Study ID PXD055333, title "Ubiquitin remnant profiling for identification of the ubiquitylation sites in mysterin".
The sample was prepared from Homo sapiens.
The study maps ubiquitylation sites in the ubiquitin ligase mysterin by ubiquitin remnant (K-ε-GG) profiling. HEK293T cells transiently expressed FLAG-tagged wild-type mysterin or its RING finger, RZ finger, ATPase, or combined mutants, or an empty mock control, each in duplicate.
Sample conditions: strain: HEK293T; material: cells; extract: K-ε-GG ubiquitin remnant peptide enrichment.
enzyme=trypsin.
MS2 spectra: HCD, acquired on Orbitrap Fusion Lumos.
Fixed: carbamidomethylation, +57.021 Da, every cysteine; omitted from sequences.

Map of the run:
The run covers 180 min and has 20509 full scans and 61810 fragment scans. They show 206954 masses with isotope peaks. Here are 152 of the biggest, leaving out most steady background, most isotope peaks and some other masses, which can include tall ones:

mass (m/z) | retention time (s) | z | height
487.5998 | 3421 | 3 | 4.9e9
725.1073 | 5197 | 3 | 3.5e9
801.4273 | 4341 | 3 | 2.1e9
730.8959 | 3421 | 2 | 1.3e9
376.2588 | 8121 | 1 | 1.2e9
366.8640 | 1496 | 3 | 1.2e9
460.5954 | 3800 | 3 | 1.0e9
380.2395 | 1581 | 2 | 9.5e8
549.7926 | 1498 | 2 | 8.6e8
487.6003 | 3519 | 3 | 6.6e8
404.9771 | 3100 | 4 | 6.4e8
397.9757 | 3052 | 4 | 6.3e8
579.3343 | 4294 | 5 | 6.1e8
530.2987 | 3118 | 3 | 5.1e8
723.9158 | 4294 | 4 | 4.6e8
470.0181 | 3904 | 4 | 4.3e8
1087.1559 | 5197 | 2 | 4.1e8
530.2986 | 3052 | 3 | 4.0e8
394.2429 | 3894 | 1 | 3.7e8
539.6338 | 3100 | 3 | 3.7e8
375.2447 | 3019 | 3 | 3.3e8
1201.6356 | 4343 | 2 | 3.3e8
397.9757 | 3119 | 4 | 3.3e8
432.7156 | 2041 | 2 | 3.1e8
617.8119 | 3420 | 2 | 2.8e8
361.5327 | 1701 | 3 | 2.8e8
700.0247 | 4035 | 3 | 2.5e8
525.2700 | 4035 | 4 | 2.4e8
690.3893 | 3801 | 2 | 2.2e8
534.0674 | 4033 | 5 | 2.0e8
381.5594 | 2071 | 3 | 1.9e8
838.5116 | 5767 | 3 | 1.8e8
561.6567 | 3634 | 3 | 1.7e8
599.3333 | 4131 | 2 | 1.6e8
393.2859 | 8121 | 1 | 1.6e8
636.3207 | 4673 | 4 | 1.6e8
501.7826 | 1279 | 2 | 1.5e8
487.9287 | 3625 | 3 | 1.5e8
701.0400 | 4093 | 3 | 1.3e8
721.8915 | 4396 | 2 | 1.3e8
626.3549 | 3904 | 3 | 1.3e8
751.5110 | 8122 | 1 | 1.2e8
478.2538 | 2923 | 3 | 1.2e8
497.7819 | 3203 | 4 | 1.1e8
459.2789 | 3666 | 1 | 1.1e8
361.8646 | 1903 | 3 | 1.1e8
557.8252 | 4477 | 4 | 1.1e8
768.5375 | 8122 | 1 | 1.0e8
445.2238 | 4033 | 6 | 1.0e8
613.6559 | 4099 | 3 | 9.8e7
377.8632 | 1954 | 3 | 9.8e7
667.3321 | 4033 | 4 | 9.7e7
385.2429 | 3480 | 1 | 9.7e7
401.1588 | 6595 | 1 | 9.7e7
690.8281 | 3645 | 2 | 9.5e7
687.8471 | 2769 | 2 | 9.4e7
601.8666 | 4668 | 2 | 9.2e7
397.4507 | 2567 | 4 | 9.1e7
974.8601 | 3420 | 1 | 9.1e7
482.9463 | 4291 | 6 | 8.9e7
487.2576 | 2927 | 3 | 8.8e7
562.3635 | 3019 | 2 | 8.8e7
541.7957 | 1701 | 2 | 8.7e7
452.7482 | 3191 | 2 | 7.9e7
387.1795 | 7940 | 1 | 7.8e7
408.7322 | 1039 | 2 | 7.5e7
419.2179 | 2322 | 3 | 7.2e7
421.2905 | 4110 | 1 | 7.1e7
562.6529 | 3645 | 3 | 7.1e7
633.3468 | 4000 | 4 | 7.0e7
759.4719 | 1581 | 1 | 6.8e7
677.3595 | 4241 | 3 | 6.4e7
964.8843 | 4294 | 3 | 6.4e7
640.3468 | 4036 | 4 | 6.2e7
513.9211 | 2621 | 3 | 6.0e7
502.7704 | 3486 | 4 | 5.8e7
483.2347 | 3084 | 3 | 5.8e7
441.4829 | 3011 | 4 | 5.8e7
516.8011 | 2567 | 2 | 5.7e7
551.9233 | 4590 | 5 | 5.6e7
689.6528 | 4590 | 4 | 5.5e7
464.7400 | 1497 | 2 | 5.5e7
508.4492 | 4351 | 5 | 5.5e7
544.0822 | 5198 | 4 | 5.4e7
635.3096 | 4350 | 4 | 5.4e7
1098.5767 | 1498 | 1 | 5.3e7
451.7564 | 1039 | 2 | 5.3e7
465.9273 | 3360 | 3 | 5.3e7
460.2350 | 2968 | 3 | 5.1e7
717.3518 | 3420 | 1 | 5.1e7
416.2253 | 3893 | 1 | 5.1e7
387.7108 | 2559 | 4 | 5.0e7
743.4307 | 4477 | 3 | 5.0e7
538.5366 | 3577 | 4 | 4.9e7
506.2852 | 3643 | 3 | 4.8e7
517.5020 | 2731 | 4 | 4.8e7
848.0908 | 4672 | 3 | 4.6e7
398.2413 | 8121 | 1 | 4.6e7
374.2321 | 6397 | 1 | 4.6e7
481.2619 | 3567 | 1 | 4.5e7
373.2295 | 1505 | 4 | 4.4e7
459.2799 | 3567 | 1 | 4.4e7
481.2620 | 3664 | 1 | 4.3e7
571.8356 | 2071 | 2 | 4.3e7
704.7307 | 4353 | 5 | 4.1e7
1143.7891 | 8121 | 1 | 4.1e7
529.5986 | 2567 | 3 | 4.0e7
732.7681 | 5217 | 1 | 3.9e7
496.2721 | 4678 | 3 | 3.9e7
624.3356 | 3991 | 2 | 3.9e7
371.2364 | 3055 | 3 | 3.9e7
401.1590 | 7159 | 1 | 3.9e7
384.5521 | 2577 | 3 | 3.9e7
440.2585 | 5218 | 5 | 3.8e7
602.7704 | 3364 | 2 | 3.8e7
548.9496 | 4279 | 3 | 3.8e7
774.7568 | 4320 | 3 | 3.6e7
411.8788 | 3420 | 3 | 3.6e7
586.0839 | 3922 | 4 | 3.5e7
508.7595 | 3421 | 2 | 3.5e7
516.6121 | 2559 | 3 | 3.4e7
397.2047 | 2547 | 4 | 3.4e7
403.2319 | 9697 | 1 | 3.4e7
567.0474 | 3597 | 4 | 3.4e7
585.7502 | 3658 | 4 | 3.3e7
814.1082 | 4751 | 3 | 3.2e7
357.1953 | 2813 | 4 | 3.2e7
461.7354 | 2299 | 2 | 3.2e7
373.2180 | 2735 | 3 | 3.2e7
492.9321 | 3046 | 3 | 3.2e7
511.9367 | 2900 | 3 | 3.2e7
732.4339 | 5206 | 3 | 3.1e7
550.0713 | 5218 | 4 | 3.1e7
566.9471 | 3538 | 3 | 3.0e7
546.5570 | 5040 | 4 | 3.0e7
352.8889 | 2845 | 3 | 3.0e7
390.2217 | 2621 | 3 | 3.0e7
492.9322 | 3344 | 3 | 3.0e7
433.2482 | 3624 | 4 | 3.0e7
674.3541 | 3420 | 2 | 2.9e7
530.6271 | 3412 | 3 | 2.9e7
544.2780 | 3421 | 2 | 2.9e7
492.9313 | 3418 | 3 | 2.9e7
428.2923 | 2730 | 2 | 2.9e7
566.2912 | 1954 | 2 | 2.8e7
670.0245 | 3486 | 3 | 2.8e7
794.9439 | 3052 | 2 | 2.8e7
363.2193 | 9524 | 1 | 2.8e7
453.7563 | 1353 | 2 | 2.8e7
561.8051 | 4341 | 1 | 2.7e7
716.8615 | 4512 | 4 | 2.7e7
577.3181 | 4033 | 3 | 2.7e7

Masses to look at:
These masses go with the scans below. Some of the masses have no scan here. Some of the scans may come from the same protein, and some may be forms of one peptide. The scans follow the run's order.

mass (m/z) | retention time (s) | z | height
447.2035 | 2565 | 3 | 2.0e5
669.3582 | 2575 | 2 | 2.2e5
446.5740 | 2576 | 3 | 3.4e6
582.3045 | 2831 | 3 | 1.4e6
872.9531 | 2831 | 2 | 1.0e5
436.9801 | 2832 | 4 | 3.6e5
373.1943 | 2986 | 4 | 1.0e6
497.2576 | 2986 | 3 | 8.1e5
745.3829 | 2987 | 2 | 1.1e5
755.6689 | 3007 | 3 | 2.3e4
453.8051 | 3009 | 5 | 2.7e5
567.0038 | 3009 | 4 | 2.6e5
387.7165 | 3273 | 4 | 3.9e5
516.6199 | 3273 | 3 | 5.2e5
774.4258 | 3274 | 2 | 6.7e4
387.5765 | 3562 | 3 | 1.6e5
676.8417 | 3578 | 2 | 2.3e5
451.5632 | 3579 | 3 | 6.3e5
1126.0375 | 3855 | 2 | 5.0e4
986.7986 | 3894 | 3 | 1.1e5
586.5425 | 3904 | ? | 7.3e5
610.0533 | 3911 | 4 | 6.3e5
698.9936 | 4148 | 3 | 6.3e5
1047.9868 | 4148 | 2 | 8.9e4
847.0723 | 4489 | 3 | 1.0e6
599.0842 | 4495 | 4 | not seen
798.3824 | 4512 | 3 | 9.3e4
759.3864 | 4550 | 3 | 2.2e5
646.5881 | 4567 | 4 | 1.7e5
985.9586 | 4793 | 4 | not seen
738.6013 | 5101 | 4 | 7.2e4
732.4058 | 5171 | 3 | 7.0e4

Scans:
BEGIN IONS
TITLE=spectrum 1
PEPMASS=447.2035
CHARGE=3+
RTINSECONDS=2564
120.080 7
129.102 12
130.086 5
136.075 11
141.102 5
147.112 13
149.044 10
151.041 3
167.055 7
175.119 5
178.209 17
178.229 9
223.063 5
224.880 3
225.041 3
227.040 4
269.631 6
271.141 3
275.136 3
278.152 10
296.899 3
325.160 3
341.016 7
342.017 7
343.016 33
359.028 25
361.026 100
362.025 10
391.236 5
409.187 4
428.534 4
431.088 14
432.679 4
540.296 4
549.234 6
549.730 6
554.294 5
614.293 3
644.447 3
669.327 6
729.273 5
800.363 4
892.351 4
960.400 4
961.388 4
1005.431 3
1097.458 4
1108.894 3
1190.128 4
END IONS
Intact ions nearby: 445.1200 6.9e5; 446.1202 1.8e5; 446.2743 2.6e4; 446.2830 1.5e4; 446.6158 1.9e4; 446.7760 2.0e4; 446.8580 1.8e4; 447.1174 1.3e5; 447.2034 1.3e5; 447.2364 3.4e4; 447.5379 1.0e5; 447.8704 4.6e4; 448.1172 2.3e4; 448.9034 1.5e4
Peptide: K(gg)HCMDYLMK (99%)
Protein: OTU domain-containing protein 5 (OTUD5, Q96G74)
Peaks accounted for: 129.102 -> y1-H2O, 130.086 -> y1-NH3, 136.075 -> imm(Y), 147.112 -> y1, 278.152 -> y2, 391.236 -> y3, 549.234 -> y8++, 549.730 -> y8++ iso1, 554.294 -> y4, 669.327 -> y5, 800.363 -> y6, 960.400 -> y7, 1097.458 -> y8

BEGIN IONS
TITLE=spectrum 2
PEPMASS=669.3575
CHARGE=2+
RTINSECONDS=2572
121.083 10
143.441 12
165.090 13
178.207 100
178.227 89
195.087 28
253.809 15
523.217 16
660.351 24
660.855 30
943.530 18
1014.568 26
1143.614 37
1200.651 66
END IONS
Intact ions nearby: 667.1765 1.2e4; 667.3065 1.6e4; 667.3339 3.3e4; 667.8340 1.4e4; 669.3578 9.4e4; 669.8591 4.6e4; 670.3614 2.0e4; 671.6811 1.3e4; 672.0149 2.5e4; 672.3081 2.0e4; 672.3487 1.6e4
Peptide: HGEAQVK(gg)IWR (99%)
Protein: Phosphoglycerate mutase 1 (PGAM1, P18669) (or a close relative)
Peaks accounted for: 195.087 -> b2, 523.217 -> b5, 660.351 -> precursor-H2O++, 660.855 -> precursor-H2O++ iso1, 943.530 -> y6, 1014.568 -> y7, 1143.614 -> y8, 1200.651 -> y9

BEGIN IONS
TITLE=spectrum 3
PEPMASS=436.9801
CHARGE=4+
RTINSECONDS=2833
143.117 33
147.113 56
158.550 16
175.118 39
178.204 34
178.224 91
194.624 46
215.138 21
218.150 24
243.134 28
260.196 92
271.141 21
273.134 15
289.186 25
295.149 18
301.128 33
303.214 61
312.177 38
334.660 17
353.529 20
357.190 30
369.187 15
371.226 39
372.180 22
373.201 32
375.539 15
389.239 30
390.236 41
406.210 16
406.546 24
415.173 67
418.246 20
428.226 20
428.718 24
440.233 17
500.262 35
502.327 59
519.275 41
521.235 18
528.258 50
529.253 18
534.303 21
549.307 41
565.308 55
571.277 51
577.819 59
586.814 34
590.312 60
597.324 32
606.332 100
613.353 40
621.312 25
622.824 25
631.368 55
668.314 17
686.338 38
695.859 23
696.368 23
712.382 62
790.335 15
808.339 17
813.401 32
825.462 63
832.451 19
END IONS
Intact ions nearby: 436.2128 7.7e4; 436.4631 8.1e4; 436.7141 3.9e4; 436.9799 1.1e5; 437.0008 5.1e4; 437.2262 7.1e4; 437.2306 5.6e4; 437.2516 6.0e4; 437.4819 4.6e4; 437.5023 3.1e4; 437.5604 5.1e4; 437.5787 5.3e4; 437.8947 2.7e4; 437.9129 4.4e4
Peptide: HYGGLTGLNK(gg)AETAAK (99%)
Protein: Phosphoglycerate mutase 1 (PGAM1, P18669) (or a close relative)
Peaks accounted for: 147.113 -> y1, 218.150 -> y2, 273.134 -> a2, 289.186 -> y3, 301.128 -> b2, 334.660 -> b7-H2O++, 390.236 -> y4, 406.546 -> y11+++, 415.173 -> b4, 428.226 -> int NK(gg)A, 500.262 -> a5, 519.275 -> y5, 528.258 -> b5, 590.312 -> y6, 668.314 -> b7-H2O, 832.451 -> y7

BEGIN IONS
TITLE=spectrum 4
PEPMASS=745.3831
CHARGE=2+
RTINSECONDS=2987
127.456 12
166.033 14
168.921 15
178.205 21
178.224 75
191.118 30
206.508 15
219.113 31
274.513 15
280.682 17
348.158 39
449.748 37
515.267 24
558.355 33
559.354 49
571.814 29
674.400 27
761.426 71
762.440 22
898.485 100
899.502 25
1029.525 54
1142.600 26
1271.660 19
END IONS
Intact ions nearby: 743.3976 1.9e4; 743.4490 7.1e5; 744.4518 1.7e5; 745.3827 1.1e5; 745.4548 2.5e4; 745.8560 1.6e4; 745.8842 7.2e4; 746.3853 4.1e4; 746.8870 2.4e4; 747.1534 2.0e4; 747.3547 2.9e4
Peptide: AFELMHSGK(gg)SIR (99%)
Protein: Alcohol dehydrogenase class-3 (ADH5, P11766)
Peaks accounted for: 191.118 -> a2, 219.113 -> b2, 348.158 -> b3, 449.748 -> y7++, 515.267 -> y8++, 571.814 -> y9++, 674.400 -> y5, 761.426 -> y6, 898.485 -> y7, 1029.525 -> y8, 1142.600 -> y9, 1271.660 -> y10

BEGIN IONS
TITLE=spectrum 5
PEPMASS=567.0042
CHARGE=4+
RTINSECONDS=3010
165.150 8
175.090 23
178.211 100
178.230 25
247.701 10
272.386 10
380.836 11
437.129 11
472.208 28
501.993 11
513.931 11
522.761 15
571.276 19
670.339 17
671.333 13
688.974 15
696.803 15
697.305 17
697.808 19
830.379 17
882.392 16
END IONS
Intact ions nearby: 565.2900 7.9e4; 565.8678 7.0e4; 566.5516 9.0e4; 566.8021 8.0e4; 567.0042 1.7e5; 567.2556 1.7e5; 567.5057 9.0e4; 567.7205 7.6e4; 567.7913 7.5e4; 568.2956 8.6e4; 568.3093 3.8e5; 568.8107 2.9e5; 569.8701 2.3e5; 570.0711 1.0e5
Peptide: AMGK(gg)AYHPGCFTCVVCHR (90%)
Protein: Thyroid receptor-interacting protein 6 (TRIP6, Q15654)
Peaks accounted for: 175.090 -> a2, 472.208 -> y3, 571.276 -> y4, 670.339 -> y5, 696.803 -> y11++, 697.305 -> y11++ iso1, 697.808 -> y11++ iso2, 830.379 -> y6, 882.392 -> y14++

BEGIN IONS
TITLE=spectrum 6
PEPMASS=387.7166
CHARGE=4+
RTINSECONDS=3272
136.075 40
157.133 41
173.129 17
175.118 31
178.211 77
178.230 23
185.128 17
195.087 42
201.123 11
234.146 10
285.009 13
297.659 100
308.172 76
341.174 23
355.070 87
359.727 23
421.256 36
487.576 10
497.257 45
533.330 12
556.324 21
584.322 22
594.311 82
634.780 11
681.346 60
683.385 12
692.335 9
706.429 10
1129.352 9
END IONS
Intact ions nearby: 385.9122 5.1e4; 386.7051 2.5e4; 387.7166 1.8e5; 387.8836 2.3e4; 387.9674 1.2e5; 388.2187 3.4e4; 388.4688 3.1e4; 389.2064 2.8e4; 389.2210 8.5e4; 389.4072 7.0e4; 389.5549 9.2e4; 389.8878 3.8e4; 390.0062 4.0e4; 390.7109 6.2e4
Peptide: GHLLYVALSPGQHR (99%)
Protein: Phosphoribosylformylglycinamidine synthase (PFAS, O15067)
Peaks accounted for: 136.075 -> imm(Y), 157.133 -> int AL-CO, 173.129 -> int LS-CO, 175.118 -> y1, 185.128 -> int AL, 195.087 -> b2, 201.123 -> int LS, 297.659 -> y5++, 308.172 -> b3, 341.174 -> y6++, 421.256 -> b4, 497.257 -> y4, 556.324 -> a5, 584.322 -> b5, 594.311 -> y5, 681.346 -> y6, 683.385 -> b6

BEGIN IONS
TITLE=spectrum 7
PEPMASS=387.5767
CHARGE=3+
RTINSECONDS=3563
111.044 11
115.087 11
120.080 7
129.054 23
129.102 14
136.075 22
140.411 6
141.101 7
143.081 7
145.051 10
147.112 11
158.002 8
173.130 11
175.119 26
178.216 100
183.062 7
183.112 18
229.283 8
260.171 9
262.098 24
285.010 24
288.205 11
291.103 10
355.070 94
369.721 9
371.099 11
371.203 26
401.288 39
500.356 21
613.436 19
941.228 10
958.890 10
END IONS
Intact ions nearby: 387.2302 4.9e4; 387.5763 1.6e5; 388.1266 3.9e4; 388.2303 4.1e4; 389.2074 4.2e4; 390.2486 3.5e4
Peptide: AAYK(gg)LVLIR (99%)
Protein: Phosphoglycerate mutase 1 (PGAM1, P18669) (or a close relative)
Peaks accounted for: 115.087 -> a2, 136.075 -> imm(Y), 143.081 -> b2, 175.119 -> y1, 288.205 -> y2, 401.288 -> y3, 500.356 -> y4, 613.436 -> y5

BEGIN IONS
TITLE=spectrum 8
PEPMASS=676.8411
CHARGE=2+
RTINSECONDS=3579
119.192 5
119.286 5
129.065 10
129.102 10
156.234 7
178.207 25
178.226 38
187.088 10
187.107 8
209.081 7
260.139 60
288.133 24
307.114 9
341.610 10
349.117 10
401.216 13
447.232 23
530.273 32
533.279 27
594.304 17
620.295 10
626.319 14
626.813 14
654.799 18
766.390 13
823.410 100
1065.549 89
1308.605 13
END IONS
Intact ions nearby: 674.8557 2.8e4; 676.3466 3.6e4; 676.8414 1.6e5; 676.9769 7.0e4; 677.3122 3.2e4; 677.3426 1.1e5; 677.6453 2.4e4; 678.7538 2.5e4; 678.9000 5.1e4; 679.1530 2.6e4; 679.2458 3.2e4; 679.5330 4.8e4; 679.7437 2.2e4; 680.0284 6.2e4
Peptide: TWK(gg)GTAFGGWK (99%)
Protein: Alcohol dehydrogenase class-3 (ADH5, P11766)
Peaks accounted for: 129.102 -> y1-H2O, 260.139 -> a2, 288.133 -> b2, 401.216 -> int K(gg)GT, 447.232 -> y4, 530.273 -> b3, 533.279 -> y9++, 594.304 -> y5, 626.319 -> y10++, 766.390 -> y7, 823.410 -> y8, 1065.549 -> y9

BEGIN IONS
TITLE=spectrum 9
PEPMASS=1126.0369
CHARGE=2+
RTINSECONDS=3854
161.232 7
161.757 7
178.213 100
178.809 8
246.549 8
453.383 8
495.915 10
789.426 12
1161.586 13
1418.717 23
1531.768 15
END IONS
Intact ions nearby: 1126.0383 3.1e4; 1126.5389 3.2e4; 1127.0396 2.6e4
Peptide: TSEESWIEQQMLEDKK(gg)R (45%); alternatively TSEESWIEQQMLEDK(gg)KR (45%)
Same sequence; the site is what is uncertain.
Protein: OTU domain-containing protein 5 (OTUD5, Q96G74)
Fragments explained for the first candidate: 789.426 -> y5, 1161.586 -> y8, 1418.717 -> y10, 1531.768 -> y11

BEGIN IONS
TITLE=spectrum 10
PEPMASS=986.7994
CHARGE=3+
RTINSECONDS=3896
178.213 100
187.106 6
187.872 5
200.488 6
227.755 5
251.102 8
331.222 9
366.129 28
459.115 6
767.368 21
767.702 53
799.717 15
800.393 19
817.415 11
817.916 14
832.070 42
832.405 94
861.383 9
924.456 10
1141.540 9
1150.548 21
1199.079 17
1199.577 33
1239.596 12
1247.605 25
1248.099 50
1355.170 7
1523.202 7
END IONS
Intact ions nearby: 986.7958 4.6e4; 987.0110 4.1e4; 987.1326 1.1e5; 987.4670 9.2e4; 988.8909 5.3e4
Peptide: SYDVPPPPMEPDHPFYSNISK(gg)DRR (90%)
Protein: Phosphoglycerate mutase 1 (PGAM1, P18669) (or a close relative)
Peaks accounted for: 251.102 -> b2, 331.222 -> y2, 366.129 -> b3, 817.415 -> y12++, 817.916 -> y12++ iso1, 1141.540 -> y18-H2O++, 1150.548 -> y18++, 1199.079 -> y19++, 1199.577 -> y19++ iso1, 1247.605 -> y20++, 1248.099 -> y20++ iso1

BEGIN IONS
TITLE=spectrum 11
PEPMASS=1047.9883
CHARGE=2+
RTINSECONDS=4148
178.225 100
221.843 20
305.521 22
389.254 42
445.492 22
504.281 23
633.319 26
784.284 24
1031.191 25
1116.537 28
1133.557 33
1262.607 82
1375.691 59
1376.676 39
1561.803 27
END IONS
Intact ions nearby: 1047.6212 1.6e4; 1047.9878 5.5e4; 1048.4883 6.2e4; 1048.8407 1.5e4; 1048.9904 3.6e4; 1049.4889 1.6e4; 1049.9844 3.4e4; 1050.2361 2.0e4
Peptide: TSEESWIEQQMLEDK(gg)K (90%)
Protein: OTU domain-containing protein 5 (OTUD5, Q96G74)
Peaks accounted for: 389.254 -> y2, 504.281 -> y3, 633.319 -> y4, 1116.537 -> y8-NH3, 1133.557 -> y8, 1262.607 -> y9, 1375.691 -> y10

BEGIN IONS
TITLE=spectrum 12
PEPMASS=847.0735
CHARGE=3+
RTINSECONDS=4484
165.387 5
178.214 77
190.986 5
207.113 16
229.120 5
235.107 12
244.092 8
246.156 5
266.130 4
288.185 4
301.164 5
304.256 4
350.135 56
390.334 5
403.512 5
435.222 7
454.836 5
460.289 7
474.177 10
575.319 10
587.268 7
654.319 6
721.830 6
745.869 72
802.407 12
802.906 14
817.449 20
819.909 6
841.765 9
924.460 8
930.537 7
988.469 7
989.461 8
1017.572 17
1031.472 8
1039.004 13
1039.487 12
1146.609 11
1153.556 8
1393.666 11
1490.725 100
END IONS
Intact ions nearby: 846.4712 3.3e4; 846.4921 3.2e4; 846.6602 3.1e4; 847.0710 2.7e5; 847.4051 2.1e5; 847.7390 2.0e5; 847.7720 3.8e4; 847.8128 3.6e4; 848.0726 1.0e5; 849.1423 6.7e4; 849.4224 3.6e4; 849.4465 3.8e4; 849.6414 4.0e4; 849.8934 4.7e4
Peptide: YADLTEDQLPSCESLK(gg)DTIAR (99%)
Protein: Phosphoglycerate mutase 1 (PGAM1, P18669)
Peaks accounted for: 207.113 -> a2, 229.120 -> int DL, 235.107 -> b2, 244.092 -> int DQ, 246.156 -> y2, 350.135 -> b3, 460.289 -> y4, 575.319 -> y5, 745.869 -> y12++, 802.407 -> y13++, 802.906 -> y13++ iso1, 817.449 -> y6, 930.537 -> y7, 988.469 -> y16++, 1017.572 -> y8, 1031.472 -> b9-H2O, 1039.004 -> y17++, 1146.609 -> y9, 1393.666 -> y11, 1490.725 -> y12

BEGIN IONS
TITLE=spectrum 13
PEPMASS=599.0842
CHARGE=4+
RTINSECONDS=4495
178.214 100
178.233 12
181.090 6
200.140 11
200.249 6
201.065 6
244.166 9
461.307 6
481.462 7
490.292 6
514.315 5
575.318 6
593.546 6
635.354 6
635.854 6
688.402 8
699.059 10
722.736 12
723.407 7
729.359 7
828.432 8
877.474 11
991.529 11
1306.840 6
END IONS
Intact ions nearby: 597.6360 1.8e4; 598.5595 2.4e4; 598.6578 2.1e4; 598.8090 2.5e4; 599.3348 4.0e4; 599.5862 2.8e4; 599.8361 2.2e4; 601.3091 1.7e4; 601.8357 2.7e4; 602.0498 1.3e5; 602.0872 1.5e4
Peptide: NLALDINELKPGNLLKDK(gg)DR (30%); alternatively NLALDINELKPGNLLK(gg)DKDR (30%); alternatively something unlisted (40%)
Same sequence; the site is what is uncertain.
Protein: CCR4-NOT transcription complex subunit 1 (CNOT1, A5YKK6), if the peptide is right
Fragments explained for the first candidate: 200.140 -> a2, 635.354 -> y10++, 635.854 -> y10++ iso1, 699.059 -> y17+++, 722.736 -> y18+++, 877.474 -> y14++, 991.529 -> y16++

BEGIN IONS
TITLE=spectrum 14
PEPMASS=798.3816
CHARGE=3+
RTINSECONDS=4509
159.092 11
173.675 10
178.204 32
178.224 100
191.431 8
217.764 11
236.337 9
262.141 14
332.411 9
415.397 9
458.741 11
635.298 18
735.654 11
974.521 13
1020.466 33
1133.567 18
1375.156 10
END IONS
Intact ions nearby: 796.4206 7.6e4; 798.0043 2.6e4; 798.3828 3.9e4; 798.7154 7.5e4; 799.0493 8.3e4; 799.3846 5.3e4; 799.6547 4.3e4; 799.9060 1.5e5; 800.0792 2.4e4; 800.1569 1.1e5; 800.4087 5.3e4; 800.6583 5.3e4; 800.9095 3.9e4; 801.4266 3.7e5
Peptide: NAIK(gg)TSEESWIEQQMLEDK (60%); alternatively something unlisted (40%)
Protein: OTU domain-containing protein 5 (OTUD5, Q96G74), if the peptide is right
Peaks accounted for: 159.092 -> imm(W), 262.141 -> y2, 635.298 -> y5, 1020.466 -> y8, 1133.567 -> y9

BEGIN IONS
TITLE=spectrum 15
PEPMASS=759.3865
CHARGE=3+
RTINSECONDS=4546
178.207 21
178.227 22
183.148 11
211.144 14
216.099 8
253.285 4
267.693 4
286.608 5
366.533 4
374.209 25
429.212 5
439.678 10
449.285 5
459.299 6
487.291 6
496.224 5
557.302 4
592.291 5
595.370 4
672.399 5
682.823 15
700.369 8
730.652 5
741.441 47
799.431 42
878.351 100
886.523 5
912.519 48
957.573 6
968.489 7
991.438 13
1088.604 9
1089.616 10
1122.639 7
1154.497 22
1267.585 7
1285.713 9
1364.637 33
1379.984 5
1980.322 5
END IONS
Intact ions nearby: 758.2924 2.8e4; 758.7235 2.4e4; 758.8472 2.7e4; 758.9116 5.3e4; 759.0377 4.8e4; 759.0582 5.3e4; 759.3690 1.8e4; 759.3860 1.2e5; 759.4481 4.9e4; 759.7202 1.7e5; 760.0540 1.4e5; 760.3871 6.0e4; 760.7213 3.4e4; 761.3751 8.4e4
Peptide: LK(gg)AGDTVIPLYIPQCGECK (90%)
Protein: Alcohol dehydrogenase class-3 (ADH5, P11766)
Peaks accounted for: 183.148 -> int IP-CO, 211.144 -> int IP, 374.209 -> int PLY, 439.678 -> y7++, 487.291 -> int IPLY, 496.224 -> y8++, 682.823 -> y11++, 700.369 -> b6, 799.431 -> b7, 878.351 -> y7, 912.519 -> b8, 991.438 -> y8, 1122.639 -> b10, 1154.497 -> y9, 1267.585 -> y10, 1285.713 -> b11, 1364.637 -> y11

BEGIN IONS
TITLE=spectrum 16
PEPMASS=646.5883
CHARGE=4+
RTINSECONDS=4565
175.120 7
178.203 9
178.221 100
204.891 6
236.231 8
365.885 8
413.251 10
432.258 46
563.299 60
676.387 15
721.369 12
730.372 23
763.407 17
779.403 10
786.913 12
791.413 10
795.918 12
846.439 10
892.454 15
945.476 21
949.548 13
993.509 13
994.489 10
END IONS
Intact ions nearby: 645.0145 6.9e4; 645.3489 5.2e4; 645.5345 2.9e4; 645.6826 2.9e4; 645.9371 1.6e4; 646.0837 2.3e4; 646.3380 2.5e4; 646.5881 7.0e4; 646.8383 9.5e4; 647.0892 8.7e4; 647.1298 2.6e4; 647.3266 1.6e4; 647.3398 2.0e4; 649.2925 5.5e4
Peptide: KTTK(gg)ESLAQTSSTITESLMGISR (50%); alternatively K(gg)TTKESLAQTSSTITESLMGISR (40%)
Same sequence; the site is what is uncertain.
Protein: Vesicle transport protein SEC20 (BNIP1, Q12981)
Fragments explained for the first candidate: 175.120 -> y1, 432.258 -> y4, 563.299 -> y5, 676.387 -> y6, 730.372 -> b13-H2O++, 763.407 -> y7, 786.913 -> b14-H2O++, 795.918 -> b14++, 846.439 -> b15++, 892.454 -> y8, 945.476 -> b17-H2O++, 993.509 -> y9

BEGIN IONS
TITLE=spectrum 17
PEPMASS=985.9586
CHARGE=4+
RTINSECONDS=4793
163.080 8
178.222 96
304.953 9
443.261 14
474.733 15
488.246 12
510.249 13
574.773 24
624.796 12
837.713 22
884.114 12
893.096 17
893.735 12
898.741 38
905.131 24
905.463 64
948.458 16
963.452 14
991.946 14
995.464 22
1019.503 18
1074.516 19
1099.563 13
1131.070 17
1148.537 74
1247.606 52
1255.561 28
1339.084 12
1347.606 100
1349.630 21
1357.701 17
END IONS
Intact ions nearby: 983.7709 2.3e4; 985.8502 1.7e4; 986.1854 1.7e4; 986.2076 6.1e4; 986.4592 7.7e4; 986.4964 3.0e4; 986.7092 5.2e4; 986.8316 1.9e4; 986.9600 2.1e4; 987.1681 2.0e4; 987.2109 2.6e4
Peptide: RPFFEEAAAEVPSPDSEVSSYSSK(gg)YAPHSWPESR (60%); alternatively something unlisted (40%)
Protein: Melanoma-associated antigen E1 (MAGEE1, Q9HCI5), if the peptide is right
Peaks accounted for: 474.733 -> b8++, 488.246 -> y4, 510.249 -> b9++, 574.773 -> b10++, 898.741 -> y23+++, 948.458 -> b8, 991.946 -> y16++, 995.464 -> y8, 1019.503 -> b9, 1148.537 -> b10, 1247.606 -> b11, 1255.561 -> y21++, 1339.084 -> y23-NH3++, 1347.606 -> y23++

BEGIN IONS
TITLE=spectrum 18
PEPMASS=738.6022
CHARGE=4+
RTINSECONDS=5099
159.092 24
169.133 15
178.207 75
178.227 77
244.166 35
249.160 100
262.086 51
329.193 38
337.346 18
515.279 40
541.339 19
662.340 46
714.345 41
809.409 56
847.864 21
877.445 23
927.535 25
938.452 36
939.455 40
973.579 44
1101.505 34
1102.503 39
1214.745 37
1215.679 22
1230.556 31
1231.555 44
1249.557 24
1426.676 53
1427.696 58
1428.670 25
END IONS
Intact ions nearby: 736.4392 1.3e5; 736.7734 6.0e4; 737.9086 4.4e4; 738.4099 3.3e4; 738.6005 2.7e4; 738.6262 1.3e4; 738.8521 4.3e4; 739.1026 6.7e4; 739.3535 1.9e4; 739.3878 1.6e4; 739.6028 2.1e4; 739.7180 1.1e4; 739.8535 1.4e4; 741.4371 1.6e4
Peptide: YLDYRPVTDCK(gg)PVEYEFFWGPR (90%)
Protein: Melanoma-associated antigen E1 (MAGEE1, Q9HCI5)
Peaks accounted for: 159.092 -> imm(W), 249.160 -> a2, 329.193 -> y3, 662.340 -> y5, 809.409 -> y6, 938.452 -> y7, 939.455 -> y7 iso1, 1101.505 -> y8, 1102.503 -> y8 iso1, 1230.556 -> y9, 1231.555 -> y9 iso1, 1426.676 -> y11

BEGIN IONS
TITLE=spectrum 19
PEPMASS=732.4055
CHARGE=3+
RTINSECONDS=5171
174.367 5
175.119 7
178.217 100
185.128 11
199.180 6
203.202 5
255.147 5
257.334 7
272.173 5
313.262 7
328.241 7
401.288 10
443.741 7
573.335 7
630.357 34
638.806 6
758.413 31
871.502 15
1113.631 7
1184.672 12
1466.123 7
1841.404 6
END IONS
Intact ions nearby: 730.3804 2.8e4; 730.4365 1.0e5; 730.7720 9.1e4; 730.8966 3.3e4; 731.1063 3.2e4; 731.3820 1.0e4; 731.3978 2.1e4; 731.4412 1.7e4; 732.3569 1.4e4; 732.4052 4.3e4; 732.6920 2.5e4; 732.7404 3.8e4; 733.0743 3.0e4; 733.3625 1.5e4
Peptide: IAIDNLEK(gg)AELLQGGDLLR (99%)
Protein: Vesicle transport protein SEC20 (BNIP1, Q12981)
Peaks accounted for: 175.119 -> y1, 185.128 -> b2, 401.288 -> y3, 573.335 -> y5, 630.357 -> y6, 758.413 -> y7, 871.502 -> y8, 1113.631 -> y10, 1184.672 -> y11

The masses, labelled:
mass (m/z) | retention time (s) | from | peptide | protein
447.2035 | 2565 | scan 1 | K(gg)HCMDYLMK | OTUD5
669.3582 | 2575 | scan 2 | HGEAQVK(gg)IWR | PGAM1 (or a close relative)
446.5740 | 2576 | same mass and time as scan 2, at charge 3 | HGEAQVK(gg)IWR | PGAM1 (or a close relative)
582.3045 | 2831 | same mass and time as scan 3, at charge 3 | HYGGLTGLNK(gg)AETAAK | PGAM1 (or a close relative)
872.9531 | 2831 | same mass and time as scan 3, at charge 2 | HYGGLTGLNK(gg)AETAAK | PGAM1 (or a close relative)
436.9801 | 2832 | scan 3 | HYGGLTGLNK(gg)AETAAK | PGAM1 (or a close relative)
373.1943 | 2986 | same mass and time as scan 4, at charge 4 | AFELMHSGK(gg)SIR | ADH5
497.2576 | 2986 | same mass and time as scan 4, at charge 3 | AFELMHSGK(gg)SIR | ADH5
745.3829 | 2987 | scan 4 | AFELMHSGK(gg)SIR | ADH5
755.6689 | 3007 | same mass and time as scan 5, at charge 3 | AMGK(gg)AYHPGCFTCVVCHR | TRIP6
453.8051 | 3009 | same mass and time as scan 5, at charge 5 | AMGK(gg)AYHPGCFTCVVCHR | TRIP6
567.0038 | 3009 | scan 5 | AMGK(gg)AYHPGCFTCVVCHR | TRIP6
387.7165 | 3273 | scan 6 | GHLLYVALSPGQHR | PFAS
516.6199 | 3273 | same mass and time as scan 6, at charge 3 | GHLLYVALSPGQHR | PFAS
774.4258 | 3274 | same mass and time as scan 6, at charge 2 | GHLLYVALSPGQHR | PFAS
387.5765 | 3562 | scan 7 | AAYK(gg)LVLIR | PGAM1 (or a close relative)
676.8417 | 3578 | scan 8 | TWK(gg)GTAFGGWK | ADH5
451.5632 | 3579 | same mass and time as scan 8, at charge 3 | TWK(gg)GTAFGGWK | ADH5
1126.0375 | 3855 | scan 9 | TSEESWIEQQMLEDKK(gg)R (site uncertain) | OTUD5
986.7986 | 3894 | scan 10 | SYDVPPPPMEPDHPFYSNISK(gg)DRR | PGAM1 (or a close relative)
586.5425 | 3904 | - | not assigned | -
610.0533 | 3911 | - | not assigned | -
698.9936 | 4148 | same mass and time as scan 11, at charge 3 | TSEESWIEQQMLEDK(gg)K | OTUD5
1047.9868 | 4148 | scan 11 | TSEESWIEQQMLEDK(gg)K | OTUD5
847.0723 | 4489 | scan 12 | YADLTEDQLPSCESLK(gg)DTIAR | PGAM1
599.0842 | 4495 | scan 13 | NLALDINELKPGNLLKDK(gg)DR (only a guess) | CNOT1, if the peptide is right
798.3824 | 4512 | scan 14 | NAIK(gg)TSEESWIEQQMLEDK (uncertain) | OTUD5, if the peptide is right
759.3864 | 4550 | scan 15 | LK(gg)AGDTVIPLYIPQCGECK | ADH5
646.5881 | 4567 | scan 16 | KTTK(gg)ESLAQTSSTITESLMGISR (site uncertain) | BNIP1
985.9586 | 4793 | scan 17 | RPFFEEAAAEVPSPDSEVSSYSSK(gg)YAPHSWPESR (uncertain) | MAGEE1, if the peptide is right
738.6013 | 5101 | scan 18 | YLDYRPVTDCK(gg)PVEYEFFWGPR | MAGEE1
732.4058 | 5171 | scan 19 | IAIDNLEK(gg)AELLQGGDLLR | BNIP1

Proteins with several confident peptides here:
- Scans 1, 9 and 11: 3 peptides of OTU domain-containing protein 5 (OTUD5, Q96G74). These scans cover residues 245-253 and 371-387 of its 571 residues. Scan 14 may belong here too.
- Scans 2, 3, 7, 10 and 12: 5 peptides of Phosphoglycerate mutase 1 (PGAM1, P18669). These scans cover residues 2-10, 91-116 and 118-162 of its 254 residues. 4 of the peptides could also come from a close relative.
- Scans 4, 8 and 15: 3 peptides of Alcohol dehydrogenase class-3 (ADH5, P11766). These scans cover residues 83-101, 313-323 and 358-369 of its 374 residues.
- Scans 16 and 19: 2 peptides of Vesicle transport protein SEC20 (BNIP1, Q12981). These scans cover residues 104-122 and 125-147 of its 228 residues.